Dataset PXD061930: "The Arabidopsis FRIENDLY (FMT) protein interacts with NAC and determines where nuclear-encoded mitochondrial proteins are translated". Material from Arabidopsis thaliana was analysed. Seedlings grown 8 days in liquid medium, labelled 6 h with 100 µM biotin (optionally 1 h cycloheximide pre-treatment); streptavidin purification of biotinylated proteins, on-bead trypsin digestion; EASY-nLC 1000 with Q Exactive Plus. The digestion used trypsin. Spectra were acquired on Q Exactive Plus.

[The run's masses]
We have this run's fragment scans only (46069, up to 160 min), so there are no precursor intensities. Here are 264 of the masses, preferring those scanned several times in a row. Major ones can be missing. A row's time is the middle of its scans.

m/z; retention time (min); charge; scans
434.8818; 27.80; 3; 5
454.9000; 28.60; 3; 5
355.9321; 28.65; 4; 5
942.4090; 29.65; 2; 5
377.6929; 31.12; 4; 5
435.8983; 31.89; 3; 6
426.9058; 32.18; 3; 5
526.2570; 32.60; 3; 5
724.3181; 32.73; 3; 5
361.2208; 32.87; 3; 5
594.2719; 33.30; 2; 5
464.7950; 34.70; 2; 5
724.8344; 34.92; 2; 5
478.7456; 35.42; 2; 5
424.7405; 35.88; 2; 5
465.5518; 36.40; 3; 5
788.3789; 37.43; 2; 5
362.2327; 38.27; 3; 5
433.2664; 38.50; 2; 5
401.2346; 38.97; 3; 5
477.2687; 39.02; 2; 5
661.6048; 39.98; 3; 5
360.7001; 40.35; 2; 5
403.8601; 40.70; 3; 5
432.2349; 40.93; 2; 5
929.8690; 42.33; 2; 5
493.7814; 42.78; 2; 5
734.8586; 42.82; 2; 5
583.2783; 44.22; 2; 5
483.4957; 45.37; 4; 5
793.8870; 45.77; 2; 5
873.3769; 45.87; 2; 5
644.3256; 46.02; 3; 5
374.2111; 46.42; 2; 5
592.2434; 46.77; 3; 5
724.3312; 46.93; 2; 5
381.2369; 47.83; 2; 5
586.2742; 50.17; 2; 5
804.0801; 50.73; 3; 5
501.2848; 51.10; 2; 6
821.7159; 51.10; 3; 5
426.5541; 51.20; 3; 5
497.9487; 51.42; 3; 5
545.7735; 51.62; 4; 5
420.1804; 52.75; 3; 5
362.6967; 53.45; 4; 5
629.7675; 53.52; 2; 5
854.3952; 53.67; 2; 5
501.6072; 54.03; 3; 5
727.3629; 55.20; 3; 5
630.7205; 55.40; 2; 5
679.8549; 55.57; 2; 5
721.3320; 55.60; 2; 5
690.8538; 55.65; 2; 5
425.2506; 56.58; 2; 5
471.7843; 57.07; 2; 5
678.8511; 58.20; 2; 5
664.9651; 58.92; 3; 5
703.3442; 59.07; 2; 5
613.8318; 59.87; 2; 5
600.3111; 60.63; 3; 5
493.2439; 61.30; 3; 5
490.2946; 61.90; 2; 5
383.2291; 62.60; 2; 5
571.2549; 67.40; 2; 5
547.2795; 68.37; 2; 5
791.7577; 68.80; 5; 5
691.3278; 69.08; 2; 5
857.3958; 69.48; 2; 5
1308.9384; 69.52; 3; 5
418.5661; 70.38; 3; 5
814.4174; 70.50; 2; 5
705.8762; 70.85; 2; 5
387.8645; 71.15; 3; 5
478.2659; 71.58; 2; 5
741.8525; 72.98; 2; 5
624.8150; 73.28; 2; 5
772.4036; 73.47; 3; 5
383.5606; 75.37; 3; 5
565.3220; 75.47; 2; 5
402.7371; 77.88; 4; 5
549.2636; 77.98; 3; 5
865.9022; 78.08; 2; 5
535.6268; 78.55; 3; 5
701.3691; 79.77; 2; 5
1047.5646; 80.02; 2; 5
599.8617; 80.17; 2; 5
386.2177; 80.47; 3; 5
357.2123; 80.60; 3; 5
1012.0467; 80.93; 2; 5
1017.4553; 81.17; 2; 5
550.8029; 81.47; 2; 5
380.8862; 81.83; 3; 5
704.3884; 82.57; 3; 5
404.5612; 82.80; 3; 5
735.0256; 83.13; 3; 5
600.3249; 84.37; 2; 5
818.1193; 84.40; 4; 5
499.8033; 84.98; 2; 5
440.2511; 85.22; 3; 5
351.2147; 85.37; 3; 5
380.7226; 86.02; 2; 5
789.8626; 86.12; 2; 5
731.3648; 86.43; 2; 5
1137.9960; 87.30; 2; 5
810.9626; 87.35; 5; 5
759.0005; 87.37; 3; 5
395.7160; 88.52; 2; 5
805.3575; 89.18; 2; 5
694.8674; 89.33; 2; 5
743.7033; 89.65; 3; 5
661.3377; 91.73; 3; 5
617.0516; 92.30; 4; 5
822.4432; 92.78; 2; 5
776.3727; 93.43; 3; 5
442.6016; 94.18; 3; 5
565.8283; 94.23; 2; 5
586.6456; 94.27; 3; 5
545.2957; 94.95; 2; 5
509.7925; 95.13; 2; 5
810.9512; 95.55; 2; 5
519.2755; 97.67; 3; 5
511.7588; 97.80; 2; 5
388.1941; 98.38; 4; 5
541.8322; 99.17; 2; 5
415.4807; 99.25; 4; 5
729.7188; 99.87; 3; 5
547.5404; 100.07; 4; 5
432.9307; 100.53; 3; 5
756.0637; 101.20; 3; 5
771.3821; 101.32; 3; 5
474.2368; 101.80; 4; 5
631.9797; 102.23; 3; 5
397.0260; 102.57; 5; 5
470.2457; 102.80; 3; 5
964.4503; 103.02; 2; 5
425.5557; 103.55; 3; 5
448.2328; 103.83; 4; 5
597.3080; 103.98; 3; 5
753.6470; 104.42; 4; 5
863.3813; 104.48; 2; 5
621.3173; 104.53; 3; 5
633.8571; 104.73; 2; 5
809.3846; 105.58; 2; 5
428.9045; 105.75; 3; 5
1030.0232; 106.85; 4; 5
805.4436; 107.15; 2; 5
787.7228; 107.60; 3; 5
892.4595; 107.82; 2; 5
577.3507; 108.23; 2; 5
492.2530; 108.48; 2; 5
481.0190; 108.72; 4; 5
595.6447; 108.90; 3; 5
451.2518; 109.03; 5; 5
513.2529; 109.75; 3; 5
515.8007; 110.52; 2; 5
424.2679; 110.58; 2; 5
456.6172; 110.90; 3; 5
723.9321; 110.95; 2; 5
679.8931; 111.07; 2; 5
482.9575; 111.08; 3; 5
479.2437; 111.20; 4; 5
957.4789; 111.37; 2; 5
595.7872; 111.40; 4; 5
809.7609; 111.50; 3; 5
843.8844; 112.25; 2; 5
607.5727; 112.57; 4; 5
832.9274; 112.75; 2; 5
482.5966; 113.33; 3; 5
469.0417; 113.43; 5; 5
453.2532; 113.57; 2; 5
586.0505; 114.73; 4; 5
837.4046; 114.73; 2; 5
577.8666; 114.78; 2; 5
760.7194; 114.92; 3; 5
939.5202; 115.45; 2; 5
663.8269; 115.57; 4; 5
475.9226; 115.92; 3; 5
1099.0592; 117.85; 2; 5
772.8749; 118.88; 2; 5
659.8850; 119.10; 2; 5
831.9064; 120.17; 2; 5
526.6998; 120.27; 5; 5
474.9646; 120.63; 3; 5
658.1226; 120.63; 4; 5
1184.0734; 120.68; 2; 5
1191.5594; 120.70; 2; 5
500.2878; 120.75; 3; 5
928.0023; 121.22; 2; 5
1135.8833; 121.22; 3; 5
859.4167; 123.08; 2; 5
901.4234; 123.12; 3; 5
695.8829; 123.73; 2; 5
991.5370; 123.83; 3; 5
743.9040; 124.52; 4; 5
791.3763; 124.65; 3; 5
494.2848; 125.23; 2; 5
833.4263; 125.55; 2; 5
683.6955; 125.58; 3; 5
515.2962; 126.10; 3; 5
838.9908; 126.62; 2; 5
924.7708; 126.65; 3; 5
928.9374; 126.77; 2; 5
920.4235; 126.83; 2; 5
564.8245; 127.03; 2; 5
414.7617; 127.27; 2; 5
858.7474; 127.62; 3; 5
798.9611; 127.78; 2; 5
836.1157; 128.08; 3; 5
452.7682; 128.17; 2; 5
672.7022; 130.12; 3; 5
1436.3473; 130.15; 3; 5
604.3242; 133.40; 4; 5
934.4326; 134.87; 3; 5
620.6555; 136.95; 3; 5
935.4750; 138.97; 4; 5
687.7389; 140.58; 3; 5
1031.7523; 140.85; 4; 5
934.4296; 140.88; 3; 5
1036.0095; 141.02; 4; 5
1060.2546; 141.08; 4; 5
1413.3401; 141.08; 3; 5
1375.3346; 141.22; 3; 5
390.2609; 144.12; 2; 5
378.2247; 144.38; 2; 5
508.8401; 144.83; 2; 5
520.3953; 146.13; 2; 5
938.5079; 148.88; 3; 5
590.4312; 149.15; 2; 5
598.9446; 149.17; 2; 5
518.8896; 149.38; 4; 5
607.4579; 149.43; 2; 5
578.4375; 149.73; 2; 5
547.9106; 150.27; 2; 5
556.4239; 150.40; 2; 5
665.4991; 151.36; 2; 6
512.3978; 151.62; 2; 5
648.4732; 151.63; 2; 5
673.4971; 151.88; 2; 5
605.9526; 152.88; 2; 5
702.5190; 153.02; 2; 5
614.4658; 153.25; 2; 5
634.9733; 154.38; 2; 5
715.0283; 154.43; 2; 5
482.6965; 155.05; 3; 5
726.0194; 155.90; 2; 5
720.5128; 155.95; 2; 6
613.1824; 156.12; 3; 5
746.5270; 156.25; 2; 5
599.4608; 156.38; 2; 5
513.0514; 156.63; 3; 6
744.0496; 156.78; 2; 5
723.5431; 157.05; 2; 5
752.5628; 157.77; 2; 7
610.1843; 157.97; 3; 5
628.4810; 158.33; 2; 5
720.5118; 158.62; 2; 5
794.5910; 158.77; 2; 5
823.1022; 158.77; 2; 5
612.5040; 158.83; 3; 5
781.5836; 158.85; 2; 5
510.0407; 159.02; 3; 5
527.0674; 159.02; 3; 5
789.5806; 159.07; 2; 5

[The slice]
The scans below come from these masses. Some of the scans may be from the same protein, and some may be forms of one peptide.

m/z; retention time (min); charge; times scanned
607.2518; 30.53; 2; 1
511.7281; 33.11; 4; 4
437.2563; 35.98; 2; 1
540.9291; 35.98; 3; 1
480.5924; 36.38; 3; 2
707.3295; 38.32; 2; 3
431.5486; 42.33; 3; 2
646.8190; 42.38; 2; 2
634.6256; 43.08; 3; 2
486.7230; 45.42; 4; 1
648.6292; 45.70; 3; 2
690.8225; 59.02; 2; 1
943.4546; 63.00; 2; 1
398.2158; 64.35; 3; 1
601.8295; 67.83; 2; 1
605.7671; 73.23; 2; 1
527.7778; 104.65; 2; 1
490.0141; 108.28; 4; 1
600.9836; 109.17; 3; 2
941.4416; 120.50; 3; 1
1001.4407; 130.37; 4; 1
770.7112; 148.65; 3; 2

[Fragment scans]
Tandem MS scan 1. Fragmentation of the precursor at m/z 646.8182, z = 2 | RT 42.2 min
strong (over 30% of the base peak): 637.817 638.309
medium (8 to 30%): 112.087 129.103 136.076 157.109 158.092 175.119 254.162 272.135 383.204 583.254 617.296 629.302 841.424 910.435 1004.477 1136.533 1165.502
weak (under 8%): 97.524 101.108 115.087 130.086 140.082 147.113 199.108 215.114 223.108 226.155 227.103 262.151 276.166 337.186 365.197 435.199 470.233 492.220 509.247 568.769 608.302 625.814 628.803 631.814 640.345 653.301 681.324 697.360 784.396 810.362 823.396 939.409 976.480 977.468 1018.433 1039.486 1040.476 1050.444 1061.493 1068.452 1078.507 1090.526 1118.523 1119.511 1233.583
Shortlist:
1. RPESGLGSGYGGR (high, 99%)
Matched peaks: precursor-NH3^2 638.309; precursor-H2O^2 637.817; y12 1136.533; y1-H2O 157.109; y10 910.435; y1 175.119; imm R-NH3 112.087; y3-NH3 272.135; imm Y 136.076; y1-NH3 158.092; b2 254.162; b3 383.204; b9 841.424; b10 1004.477; b12 1118.523; y11 1039.486; internal PE 227.103; y12^2 568.769; b11 1061.493; y2-NH3 215.114; b8 784.396; y12-NH3 1119.511; b6 640.345; y4-NH3 435.199; y9 823.396; b7 697.360; internal PE-CO 199.108; a10 976.480; a12 1090.526; y7 653.301; y5 509.247; y5-NH3 492.220; b3-H2O 365.197; b4 470.233

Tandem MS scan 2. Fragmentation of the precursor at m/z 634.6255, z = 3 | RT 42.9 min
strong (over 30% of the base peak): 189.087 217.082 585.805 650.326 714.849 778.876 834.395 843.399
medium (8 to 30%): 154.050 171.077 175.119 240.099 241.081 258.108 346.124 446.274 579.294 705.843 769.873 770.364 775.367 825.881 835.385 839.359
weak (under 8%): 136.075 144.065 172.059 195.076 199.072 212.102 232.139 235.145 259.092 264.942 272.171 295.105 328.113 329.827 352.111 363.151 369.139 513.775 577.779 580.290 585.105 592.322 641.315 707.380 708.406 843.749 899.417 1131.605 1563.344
Shortlist:
1. SEEQEEGSYRKPSYGR (high, 99%)
Matched peaks: y14^2 843.399; a2 189.087; y12^2 714.849; b2 217.082; y13^2 778.876; y11^2 650.326; y10^2 585.805; y14-H2O^2 834.395; internal EQ-H2O 240.099; y13-NH3^2 770.364; y5 579.294; b3 346.124; internal EQ 258.108; y13-H2O^2 769.873; y1 175.119; y12-H2O^2 705.843; internal EE-H2O 241.081; y11-H2O^2 641.315; b3-H2O 328.113; internal EE 259.092; y8^2 513.775; imm Y 136.075; y6 707.380; y2 232.139; b2-H2O 199.072

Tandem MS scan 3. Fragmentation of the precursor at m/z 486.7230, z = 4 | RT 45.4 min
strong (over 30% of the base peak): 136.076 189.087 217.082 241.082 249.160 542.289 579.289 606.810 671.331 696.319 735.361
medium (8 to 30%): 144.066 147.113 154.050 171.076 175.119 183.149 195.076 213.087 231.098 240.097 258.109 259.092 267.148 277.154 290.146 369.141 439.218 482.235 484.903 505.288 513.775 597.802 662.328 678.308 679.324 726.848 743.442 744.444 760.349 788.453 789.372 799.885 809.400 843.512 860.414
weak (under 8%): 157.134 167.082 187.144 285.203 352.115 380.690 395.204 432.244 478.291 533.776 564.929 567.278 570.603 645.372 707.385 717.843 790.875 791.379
Shortlist:
1. SEEEQEEGYRKPSYGR (high, 99%)
Matched peaks: a2 189.087; y9^2 542.289; imm Y 136.076; y11^2 671.331; y10^2 606.810; b2 217.082; internal EE-H2O 241.082; y12^2 735.361; y5 579.289; y12-NH3^2 726.848; internal EE-CO 231.098; y1 175.119; internal EQ-H2O 240.097; internal EQ 258.109; y4 482.235; y5^2 290.146; y10-H2O^2 597.802; y11-H2O^2 662.328; y13^2 799.885; internal GYRK 505.288; internal EE 259.092; y8^2 513.775; y9-NH3^2 533.776; y7^2 432.244; y13-H2O^2+i 791.379; y6 707.385; y3 395.204; y13-H2O^2 790.875; internal RK 285.203

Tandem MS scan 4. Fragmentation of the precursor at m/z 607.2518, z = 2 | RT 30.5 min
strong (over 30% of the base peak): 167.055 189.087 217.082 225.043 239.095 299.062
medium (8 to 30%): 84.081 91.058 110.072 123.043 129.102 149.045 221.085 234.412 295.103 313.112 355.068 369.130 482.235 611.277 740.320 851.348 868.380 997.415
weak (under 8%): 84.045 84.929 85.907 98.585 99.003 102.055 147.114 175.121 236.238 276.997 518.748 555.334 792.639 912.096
Shortlist:
1. SEEQEEGSYR (high, 99%)
Matched peaks: b2 217.082; a2 189.087; y6 740.320; y4 482.235; y8 997.415; y5 611.277; y7 868.380; y7-NH3 851.348; imm E-H2O 84.045; y1 175.121; imm E 102.055

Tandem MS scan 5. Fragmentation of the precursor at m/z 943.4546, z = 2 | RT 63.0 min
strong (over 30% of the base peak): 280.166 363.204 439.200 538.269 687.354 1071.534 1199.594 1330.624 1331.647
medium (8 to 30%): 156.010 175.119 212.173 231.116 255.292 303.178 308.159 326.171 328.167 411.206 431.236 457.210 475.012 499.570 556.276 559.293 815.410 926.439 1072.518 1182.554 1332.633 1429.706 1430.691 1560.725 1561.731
Shortlist:
1. EPVMVMQQQQQQQQR (high, 99%)
Matched peaks: y10 1330.624; b4-H2O 439.200; y9 1199.594; b5-H2O 538.269; y8 1071.534; y5 687.354; y3 431.236; y1 175.119; y2 303.178; y11 1429.706; y12+i 1561.731; y6 815.410; y4 559.293; y9-NH3 1182.554; b3 326.171; b4 457.210; y7-NH3 926.439; b5 556.276; internal VM 231.116; b3-H2O 308.159; y12 1560.725; internal PVM 328.167

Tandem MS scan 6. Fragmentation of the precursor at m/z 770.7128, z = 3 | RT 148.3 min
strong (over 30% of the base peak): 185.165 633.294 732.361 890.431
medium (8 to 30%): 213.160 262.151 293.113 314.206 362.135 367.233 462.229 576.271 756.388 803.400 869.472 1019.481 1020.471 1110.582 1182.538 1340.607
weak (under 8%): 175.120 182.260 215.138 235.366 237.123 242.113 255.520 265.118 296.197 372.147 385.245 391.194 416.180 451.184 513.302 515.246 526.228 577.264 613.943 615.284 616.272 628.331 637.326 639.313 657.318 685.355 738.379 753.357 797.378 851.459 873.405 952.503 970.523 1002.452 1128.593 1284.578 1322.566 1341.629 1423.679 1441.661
Shortlist: no confident match

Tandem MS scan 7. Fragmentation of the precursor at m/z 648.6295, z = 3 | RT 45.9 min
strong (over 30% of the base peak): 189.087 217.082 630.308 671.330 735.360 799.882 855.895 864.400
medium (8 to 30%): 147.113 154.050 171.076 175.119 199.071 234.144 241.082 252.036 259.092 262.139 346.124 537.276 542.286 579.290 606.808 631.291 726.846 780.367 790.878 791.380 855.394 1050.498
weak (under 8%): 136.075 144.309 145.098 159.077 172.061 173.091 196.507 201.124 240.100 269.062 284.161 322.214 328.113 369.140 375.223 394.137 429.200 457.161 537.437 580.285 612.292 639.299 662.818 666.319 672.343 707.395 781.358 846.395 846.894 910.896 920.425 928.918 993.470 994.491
The same neutral mass as scan 3, in a different charge state and at about the same time. Recurring here: that scan's b2, y1, y5, y9^2, y10^2, y11^2, y12^2 and y13^2.
Shortlist:
1. SEEEQEEGYRKPSYGR (high, 99%)
Matched peaks: y14^2 864.400; a2 189.087; b2 217.082; y13^2 799.882; y12^2 735.360; y11^2 671.330; y14-NH3^2 855.895; y9^2 542.286; y10^2 606.808; y12-NH3^2 726.846; b3 346.124; y5 579.290; internal EE-H2O 241.082; internal EE 259.092; y1 175.119; y13-H2O^2+i 791.380; y13-H2O^2 790.878; y14-H2O^2 855.394; b2-H2O 199.071; b3-H2O 328.113; imm Y 136.075; y15^2 928.918; y11-NH3^2 662.818

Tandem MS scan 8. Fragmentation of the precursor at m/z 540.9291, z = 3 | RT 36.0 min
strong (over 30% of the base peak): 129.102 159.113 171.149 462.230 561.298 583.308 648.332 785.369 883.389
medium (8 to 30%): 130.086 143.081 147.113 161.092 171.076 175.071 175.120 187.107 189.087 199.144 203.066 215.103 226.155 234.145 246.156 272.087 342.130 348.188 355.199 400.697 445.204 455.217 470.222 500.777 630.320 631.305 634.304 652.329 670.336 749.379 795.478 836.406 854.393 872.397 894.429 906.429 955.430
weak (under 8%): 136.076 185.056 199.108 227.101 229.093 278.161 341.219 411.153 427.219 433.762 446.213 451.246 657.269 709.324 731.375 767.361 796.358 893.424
Shortlist:
1. KPEDISDSTSVNNSK (high, 99%)
Matched peaks: y6 648.332; y4 462.230; y5 561.298; y1-H2O 129.102; b7 785.369; b5 583.308; internal SV-CO 159.113; b4 470.222; b8-H2O 854.393; y7 749.379; y3 348.188; b6 670.336; internal PED 342.130; internal SV 187.107; b8 872.397; y4-NH3 445.204; y2 234.145; y1 147.113; internal ST 189.087; internal ST-CO 161.092; internal ST-H2O 171.076; internal SD 203.066; b2 226.155; b9-H2O 955.430; b6-H2O 652.329; y8 836.406; y1-NH3 130.086; y6-H2O 630.320; internal SD-CO 175.071; y6-NH3 631.305; b3 355.199; internal PEDISD 657.269; b7-H2O 767.361; internal NN 229.093; internal SD-H2O 185.056; b4-NH3^2 227.101; y7-H2O 731.375

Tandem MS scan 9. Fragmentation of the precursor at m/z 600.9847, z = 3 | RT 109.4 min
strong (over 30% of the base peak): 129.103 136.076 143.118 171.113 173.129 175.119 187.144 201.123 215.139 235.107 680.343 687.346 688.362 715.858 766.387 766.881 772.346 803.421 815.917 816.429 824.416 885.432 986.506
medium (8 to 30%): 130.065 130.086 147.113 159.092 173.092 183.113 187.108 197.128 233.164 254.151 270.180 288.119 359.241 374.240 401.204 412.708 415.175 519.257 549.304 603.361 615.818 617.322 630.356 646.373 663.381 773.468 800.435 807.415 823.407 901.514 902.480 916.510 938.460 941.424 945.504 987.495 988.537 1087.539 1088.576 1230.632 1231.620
Shortlist:
1. AVVTAEGDIEKAEEALR (high, 99%)
Matched peaks: a2 143.118; b2 171.113; y6 688.362; y1 175.119; y14^2 766.387; y13^2 715.858; y15^2 815.917; y12^2 680.343; y8 945.504; y11 1230.632; y5 617.322; y11^2 615.818; y3 359.241; internal VTAE 401.204; y15-NH3^2 807.415; b3 270.180
Likely interfering peptide: KGLDEDNLLDNSLNLK [z=3] - y1 147.113; y3 374.240; b7 772.346; y7 803.421; b8 885.432; y8 916.510

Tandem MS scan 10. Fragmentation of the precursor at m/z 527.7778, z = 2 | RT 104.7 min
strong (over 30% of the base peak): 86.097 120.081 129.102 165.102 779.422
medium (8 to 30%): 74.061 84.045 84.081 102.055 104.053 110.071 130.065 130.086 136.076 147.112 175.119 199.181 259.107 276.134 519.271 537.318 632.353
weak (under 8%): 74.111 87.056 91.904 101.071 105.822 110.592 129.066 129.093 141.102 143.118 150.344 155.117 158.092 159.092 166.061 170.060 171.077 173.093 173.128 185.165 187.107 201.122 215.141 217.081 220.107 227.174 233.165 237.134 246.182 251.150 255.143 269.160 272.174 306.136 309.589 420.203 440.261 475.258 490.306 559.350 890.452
Shortlist:
1. FQFIVMNR (high, 99%)
Matched peaks: imm L/I 86.097; imm F 120.081; y6 779.422; b2 276.134; y4 519.271; y5 632.353; y1 175.119; b2-NH3 259.107; imm Q-NH3 84.045; imm M 104.053; imm N 87.056; y3 420.203; imm Q 101.071; y7-NH3 890.452; y1-NH3 158.092

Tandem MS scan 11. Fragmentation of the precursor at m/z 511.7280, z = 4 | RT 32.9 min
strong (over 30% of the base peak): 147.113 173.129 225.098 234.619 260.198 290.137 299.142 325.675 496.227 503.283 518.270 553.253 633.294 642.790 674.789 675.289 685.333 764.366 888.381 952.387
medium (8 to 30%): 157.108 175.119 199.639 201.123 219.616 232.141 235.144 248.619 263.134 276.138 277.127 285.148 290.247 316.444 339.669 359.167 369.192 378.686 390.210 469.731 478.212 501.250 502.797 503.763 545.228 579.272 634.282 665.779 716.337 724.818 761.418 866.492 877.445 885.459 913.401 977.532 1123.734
Shortlist:
1. SRDHTVSATHGDM(ox)DQNTR (high, 99%)
Matched peaks: b4 496.227; y8-CH4SO 888.381; b5-H2O^2 290.137; b5^2 299.142; y8 952.387; y4 518.270; y12^2+i 675.289; y12^2 674.789; y5 633.294; y9^2 545.228; b5-H2O 579.272; b3 359.167; y1 175.119; b4^2 248.619; y3 390.210; y12-H2O^2 665.779; y1-H2O 157.108; y4-NH3 501.250; y6-CH4SO 716.337; b6-H2O^2 339.669; b4-H2O 478.212

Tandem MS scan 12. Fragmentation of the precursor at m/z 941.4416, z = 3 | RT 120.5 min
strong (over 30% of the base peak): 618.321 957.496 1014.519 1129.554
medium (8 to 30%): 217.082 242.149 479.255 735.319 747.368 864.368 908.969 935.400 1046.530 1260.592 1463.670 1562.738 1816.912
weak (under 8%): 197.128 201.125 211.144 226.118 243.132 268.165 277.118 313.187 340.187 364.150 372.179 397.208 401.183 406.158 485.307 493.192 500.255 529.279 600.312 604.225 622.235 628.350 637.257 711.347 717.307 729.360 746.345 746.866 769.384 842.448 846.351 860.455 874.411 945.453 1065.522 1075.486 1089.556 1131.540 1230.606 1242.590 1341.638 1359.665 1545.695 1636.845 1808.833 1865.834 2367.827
Shortlist:
1. SEFEELEAKPTMAVMDGPLEPSSTAR (high, 99%)
Matched peaks: y6 618.321; y10 1014.519; y9 957.496; y11 1129.554; y7 747.368; y12 1260.592; b2 217.082; y9^2 479.255; b13 1463.670; b8 935.400; b14 1562.738; b6 735.319; b7 864.368; b5 622.235; y6-H2O 600.312; y8 860.455; internal EF 277.118; internal PLE 340.187; internal EFE 406.158; y13 1359.665; b5-H2O 604.225; b16 1808.833; internal PTMA 401.183; b3 364.150; y7-H2O 729.360; internal PL 211.144; b17 1865.834; internal PTMAV 500.255; internal GPLE 397.208; b4 493.192; internal EEL 372.179; b7-H2O 846.351; internal EL 243.132; internal GPL 268.165; y12-H2O 1242.590; b6-H2O 717.307; y8-H2O 842.448; y13-H2O 1341.638; b14-NH3 1545.695

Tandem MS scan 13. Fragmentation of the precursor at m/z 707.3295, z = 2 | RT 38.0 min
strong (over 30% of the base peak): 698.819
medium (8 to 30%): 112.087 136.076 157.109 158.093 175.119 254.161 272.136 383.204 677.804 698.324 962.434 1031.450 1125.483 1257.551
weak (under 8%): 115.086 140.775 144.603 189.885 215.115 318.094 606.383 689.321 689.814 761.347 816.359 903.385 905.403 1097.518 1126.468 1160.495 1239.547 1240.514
Shortlist:
1. RPEQSYGSGYGGR (high, 99%)
Matched peaks: precursor-NH3^2 698.819; precursor-H2O^2 698.324; y12 1257.551; y1 175.119; y1-H2O 157.109; imm R-NH3 112.087; y10 1031.450; b2 254.161; b9 962.434; imm Y 136.076; b3 383.204; b10 1125.483; y3-NH3 272.136; y1-NH3 158.093; y11 1160.495; b12 1239.547; y9 903.385; y8 816.359; b6 761.347; y12-NH3 1240.514; b8 905.403; y2-NH3 215.115

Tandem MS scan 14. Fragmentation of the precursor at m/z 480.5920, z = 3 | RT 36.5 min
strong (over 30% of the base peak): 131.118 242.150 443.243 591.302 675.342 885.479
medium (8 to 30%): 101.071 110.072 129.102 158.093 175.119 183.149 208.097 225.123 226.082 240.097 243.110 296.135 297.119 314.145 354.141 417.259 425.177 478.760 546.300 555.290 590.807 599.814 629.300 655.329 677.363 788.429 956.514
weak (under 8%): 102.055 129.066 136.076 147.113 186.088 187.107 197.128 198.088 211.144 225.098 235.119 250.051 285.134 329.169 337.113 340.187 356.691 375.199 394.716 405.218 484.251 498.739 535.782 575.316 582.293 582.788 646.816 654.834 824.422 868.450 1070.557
Shortlist:
1. LQQNAPLEENKR (high, 99%)
Matched peaks: y7 885.479; y7^2 443.243; y5 675.342; y10-NH3^2 591.302; b2 242.150; y10-H2O^2 590.807; y1 175.119; y4 546.300; y6 788.429; y11-NH3^2 655.329; b2-NH3 225.123; y8 956.514; internal QNA 314.145; internal QN 243.110; y8^2 478.760; imm Q 101.071; b5 555.290; internal PL-CO 183.149; y3 417.259; y1-NH3 158.093; y10^2 599.814; y9 1070.557; internal PL 211.144; y9^2 535.782; b4 484.251; y5-H2O^2 329.169; imm E 102.055; y6^2 394.716; y11-H2O^2 654.834; internal NA 186.088; internal PLE 340.187; y7-NH3 868.450

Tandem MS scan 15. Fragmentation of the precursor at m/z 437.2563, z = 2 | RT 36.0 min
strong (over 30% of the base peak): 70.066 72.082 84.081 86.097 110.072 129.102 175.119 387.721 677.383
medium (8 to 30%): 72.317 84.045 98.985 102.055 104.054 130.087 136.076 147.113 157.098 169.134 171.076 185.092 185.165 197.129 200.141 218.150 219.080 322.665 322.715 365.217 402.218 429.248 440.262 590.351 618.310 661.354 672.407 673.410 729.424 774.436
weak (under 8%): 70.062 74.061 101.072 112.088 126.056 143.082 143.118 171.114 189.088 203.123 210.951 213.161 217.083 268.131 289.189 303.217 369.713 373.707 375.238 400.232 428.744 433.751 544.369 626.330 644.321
Shortlist:
1. VPSTSIAAK (high, 99%)
Matched peaks: imm P 70.066; y1-H2O 129.102; y8^2 387.721; imm V 72.082; imm L/I 86.097; imm K-NH3 84.081; y7 677.383; y1 147.113; y8 774.436; a2 169.134; y1-NH3 130.087; internal PS 185.092; y6 590.351; internal ST-H2O 171.076; b2 197.129; y2 218.150; internal PS-CO 157.098; y2-H2O 200.141; precursor-NH3^2 428.744; imm T 74.061; internal AA 143.082; internal ST 189.088; y3 289.189

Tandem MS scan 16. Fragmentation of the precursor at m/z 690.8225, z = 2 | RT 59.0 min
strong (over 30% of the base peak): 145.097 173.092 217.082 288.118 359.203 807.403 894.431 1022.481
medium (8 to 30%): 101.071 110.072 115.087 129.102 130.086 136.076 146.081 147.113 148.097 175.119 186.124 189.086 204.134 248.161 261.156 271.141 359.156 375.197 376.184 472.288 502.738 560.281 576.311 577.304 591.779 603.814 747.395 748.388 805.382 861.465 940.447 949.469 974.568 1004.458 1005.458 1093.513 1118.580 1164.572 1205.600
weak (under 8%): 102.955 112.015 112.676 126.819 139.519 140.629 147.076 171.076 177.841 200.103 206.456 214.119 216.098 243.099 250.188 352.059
Shortlist:
1. SEAAQSN(deam)GYLPSR (fairly high, 95%)
Matched peaks: y8 894.431; b3 288.118; b2 217.082; y3 359.203; y7 807.403; y9 1022.481; y1 175.119; imm Q 101.071; a2 189.086; b4 359.156; y4 472.288; y9-NH3 1005.458; y11 1164.572; imm Y 136.076; y9-H2O^2 502.738; internal AAQ 271.141; internal QS 216.098; internal AQ 200.103

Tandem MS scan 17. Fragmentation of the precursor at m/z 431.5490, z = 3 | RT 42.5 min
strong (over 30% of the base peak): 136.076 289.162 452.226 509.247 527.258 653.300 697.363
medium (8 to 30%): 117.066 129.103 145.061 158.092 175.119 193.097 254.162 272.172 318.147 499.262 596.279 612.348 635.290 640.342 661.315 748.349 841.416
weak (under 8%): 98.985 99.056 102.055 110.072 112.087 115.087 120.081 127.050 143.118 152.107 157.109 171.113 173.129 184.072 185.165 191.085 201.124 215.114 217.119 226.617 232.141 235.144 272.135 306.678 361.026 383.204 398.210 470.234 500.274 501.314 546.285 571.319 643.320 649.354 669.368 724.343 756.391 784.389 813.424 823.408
Same neutral mass as scan 1, at another charge and at about the same time. Shared peaks include that scan's b6, b7, b8, b9, y1, y5, y7 and y9.
Shortlist:
1. RPESGLGSGYGGR (high, 99%)
Matched peaks: b5 527.258; y3 289.162; y5 509.247; imm Y 136.076; y7 653.300; y4 452.226; b7 697.363; a6 612.348; b6 640.342; y6 596.279; y7-H2O 635.290; y1 175.119; y7-H2O^2 318.147; internal SG 145.061; a5 499.262; y1-NH3 158.092; b9 841.416; internal SG-CO 117.066; b2 254.162; y4^2 226.617; y3-NH3 272.135; a7 669.368; y2-NH3 215.114; imm E 102.055; y2 232.141; imm R-NH3 112.087; b3 383.204; a9 813.424; internal GL-CO 143.118; y9 823.408; internal SG-H2O 127.050; y1-H2O 157.109; internal GL 171.113; b4 470.234; b8 784.389

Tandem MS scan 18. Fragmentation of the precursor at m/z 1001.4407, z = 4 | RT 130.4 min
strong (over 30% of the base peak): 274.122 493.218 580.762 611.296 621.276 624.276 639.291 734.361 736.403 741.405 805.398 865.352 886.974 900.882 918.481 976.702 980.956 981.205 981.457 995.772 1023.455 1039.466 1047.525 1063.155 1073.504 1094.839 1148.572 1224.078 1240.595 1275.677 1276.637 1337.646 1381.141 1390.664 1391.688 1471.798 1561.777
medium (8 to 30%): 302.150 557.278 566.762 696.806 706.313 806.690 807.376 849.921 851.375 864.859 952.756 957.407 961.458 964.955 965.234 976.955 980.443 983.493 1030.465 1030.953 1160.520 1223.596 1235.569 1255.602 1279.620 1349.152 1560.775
Shortlist: unknown

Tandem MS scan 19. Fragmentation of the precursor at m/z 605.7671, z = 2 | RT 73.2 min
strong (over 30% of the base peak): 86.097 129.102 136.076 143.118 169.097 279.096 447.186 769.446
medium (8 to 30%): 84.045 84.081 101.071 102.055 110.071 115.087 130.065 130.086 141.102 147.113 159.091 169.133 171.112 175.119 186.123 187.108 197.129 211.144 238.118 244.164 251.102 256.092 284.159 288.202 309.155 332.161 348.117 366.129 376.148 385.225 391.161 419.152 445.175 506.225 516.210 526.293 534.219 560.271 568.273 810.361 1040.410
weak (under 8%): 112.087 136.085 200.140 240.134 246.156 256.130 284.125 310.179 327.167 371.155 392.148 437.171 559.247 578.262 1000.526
Shortlist:
1. GIDDSSYYYK (fairly high, 90%)
Matched peaks: a2 143.118; imm L/I 86.097; imm Y 136.076; y1-H2O 129.102; b2 171.112; y8 1040.410; y1 147.113; imm K-NH3 84.081; y6 810.361; y1-NH3 130.086; y2 310.179

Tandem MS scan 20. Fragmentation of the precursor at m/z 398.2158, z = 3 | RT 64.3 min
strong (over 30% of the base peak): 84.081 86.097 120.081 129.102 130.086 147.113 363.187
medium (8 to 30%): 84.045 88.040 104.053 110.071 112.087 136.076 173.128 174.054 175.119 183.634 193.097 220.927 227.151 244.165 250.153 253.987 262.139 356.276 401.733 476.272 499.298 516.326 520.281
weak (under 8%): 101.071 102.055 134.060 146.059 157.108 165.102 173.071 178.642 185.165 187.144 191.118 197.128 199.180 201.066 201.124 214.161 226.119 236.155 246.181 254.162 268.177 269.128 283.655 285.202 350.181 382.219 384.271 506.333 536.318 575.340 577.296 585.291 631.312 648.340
Shortlist:
1. RKVDW(diox)LTDK (fairly high, 90%)
Matched peaks: imm L/I 86.097; y1-H2O 129.102; imm K-NH3 84.081; y1 147.113; y1-NH3 130.086; y3 363.187; y4 476.272; y2 262.139; b4 499.298; b4^2 250.153; b3-H2O^2 183.634; imm R-NH3 112.087; imm D 88.040; a3 356.276; b3 384.271; b5-H2O^2 350.181; b2 285.202; b2-NH3 268.177

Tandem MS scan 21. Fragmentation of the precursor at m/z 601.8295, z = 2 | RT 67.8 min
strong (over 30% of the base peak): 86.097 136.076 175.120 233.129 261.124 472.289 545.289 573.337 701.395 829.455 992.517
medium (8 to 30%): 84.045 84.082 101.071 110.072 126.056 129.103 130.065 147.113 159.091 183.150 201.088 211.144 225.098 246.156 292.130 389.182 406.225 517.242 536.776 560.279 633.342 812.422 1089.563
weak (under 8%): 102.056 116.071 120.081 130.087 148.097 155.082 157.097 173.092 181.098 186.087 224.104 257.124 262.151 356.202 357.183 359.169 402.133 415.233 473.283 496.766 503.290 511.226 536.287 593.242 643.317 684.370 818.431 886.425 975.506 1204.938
Shortlist:
1. IPYQQTPLSR (high, 99%)
Matched peaks: y9^2 545.289; imm L/I 86.097; y7 829.455; y8 992.517; y6 701.395; imm Y 136.076; y4 472.289; internal PY-CO 233.129; y5 573.337; internal PY 261.124; y1 175.120; b2 211.144; internal PYQ 389.182; y9 1089.563; a2 183.150; imm Q 101.071; imm Q-NH3 84.045; y9-NH3^2 536.776; y7-H2O^2 406.225; y7-NH3 812.422; internal YQ 292.130; internal PYQQ 517.242; y7^2 415.233; y6-NH3 684.370; y9-H2O^2 536.287; y2 262.151; internal QQ 257.124; y8^2 496.766; b3-H2O 356.202

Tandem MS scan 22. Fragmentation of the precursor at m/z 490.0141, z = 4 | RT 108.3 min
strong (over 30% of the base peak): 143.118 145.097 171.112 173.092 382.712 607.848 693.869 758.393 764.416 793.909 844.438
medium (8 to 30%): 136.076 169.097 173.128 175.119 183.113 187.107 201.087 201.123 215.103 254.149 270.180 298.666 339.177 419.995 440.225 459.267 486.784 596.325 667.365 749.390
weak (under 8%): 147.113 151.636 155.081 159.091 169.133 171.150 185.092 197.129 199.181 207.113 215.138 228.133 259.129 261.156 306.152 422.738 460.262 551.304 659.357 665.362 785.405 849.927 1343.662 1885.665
Against scan 9, this peptide measures about 156.10 Da heavier. Shared peaks include that scan's b2, b3 and y1. Moved by the same mass, divided by the ion's charge: scan 9's y11^2 to 693.869 (y12^2 here), y12^2 to 758.393 (y13^2 here), y13^2 to 793.909 (y14^2 here), y14^2 to 844.438 (y15^2 here).
Shortlist:
1. AVVTAEGDIEKAEEALRR (high, 99%)
Matched peaks: a2 143.118; y12^2 693.869; y13^2 758.393; b2 171.112; y14^2 793.909; y10^2 607.848; y15^2 844.438; internal TA 173.092; internal TA-CO 145.097; y1 175.119; internal VT-CO 173.128; y16^3 596.325; internal VT 201.123; internal VT-H2O 183.113; y13-H2O^2 749.390; internal AE 201.087; b3 270.180; y8^2 486.784; y11^2 665.362; y9^2 551.304; y14-NH3^2 785.405; internal TA-H2O 155.081; y7^2 422.738

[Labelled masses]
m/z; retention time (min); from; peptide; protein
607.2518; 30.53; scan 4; SEEQEEGSYR; At5g39570
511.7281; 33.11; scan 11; SRDHTVSATHGDM(ox)DQNTR; EIF4A1 (or a close relative)
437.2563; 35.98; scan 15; VPSTSIAAK; hypothetical protein (A0A178U7T2)
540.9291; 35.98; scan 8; KPEDISDSTSVNNSK; hypothetical protein (A0A178U7T2)
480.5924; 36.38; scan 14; LQQNAPLEENKR; hypothetical protein (A0A178U7T2)
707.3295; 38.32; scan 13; RPEQSYGSGYGGR; At5g39570
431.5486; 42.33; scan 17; RPESGLGSGYGGR; At5g39570
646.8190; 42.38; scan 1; RPESGLGSGYGGR; At5g39570
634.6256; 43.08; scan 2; SEEQEEGSYRKPSYGR; At5g39570
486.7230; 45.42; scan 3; SEEEQEEGYRKPSYGR; At5g39570
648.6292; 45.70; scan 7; SEEEQEEGYRKPSYGR; At5g39570
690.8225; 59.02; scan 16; SEAAQSN(deam)GYLPSR; hypothetical protein (A0A178U7T2)
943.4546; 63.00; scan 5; EPVMVMQQQQQQQQR; hypothetical protein (A0A178U7T2)
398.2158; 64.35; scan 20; RKVDW(diox)LTDK; EIF4A1 (or a close relative)
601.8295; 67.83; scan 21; IPYQQTPLSR; hypothetical protein (A0A178U7T2)
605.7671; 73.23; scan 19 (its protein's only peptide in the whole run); GIDDSSYYYK; ISA2 (rests on one peptide)
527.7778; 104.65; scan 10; FQFIVMNR; At1g08370
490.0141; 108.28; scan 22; AVVTAEGDIEKAEEALRR; hypothetical protein (A0A178U7T2)
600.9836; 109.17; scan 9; AVVTAEGDIEKAEEALR; hypothetical protein (A0A178U7T2)
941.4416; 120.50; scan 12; SEFEELEAKPTMAVMDGPLEPSSTAR; At1g08370
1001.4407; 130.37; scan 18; not assigned; -
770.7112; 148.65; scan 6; not assigned; -

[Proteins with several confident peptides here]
- Scans 1, 2, 3, 4, 7, 13 and 17: 5 peptides of Uncharacterized protein At5g39570 (At5g39570, Q9FKA5). These scans cover residues 139-151, 173-185 and 244-275 of its 381 residues.
- Scans 5, 8, 9, 14, 15, 16, 21 and 22: 8 peptides of hypothetical protein (At5g12120, A0A178U7T2). These scans cover residues 99-107, 237-254, 265-279, 346-367, 392-406 and 440-452 of its 619 residues.
- Scans 10 and 12: 2 peptides of mRNA-decapping enzyme-like protein (At1g08370, Q9SJF3). These scans cover residues 73-80 and 151-176 of its 367 residues.
- Scans 11 and 20: 2 peptides of Eukaryotic initiation factor 4A-1 (EIF4A1, P41376). These scans cover residues 289-297 and 300-317 of its 412 residues. Each could also come from a close relative.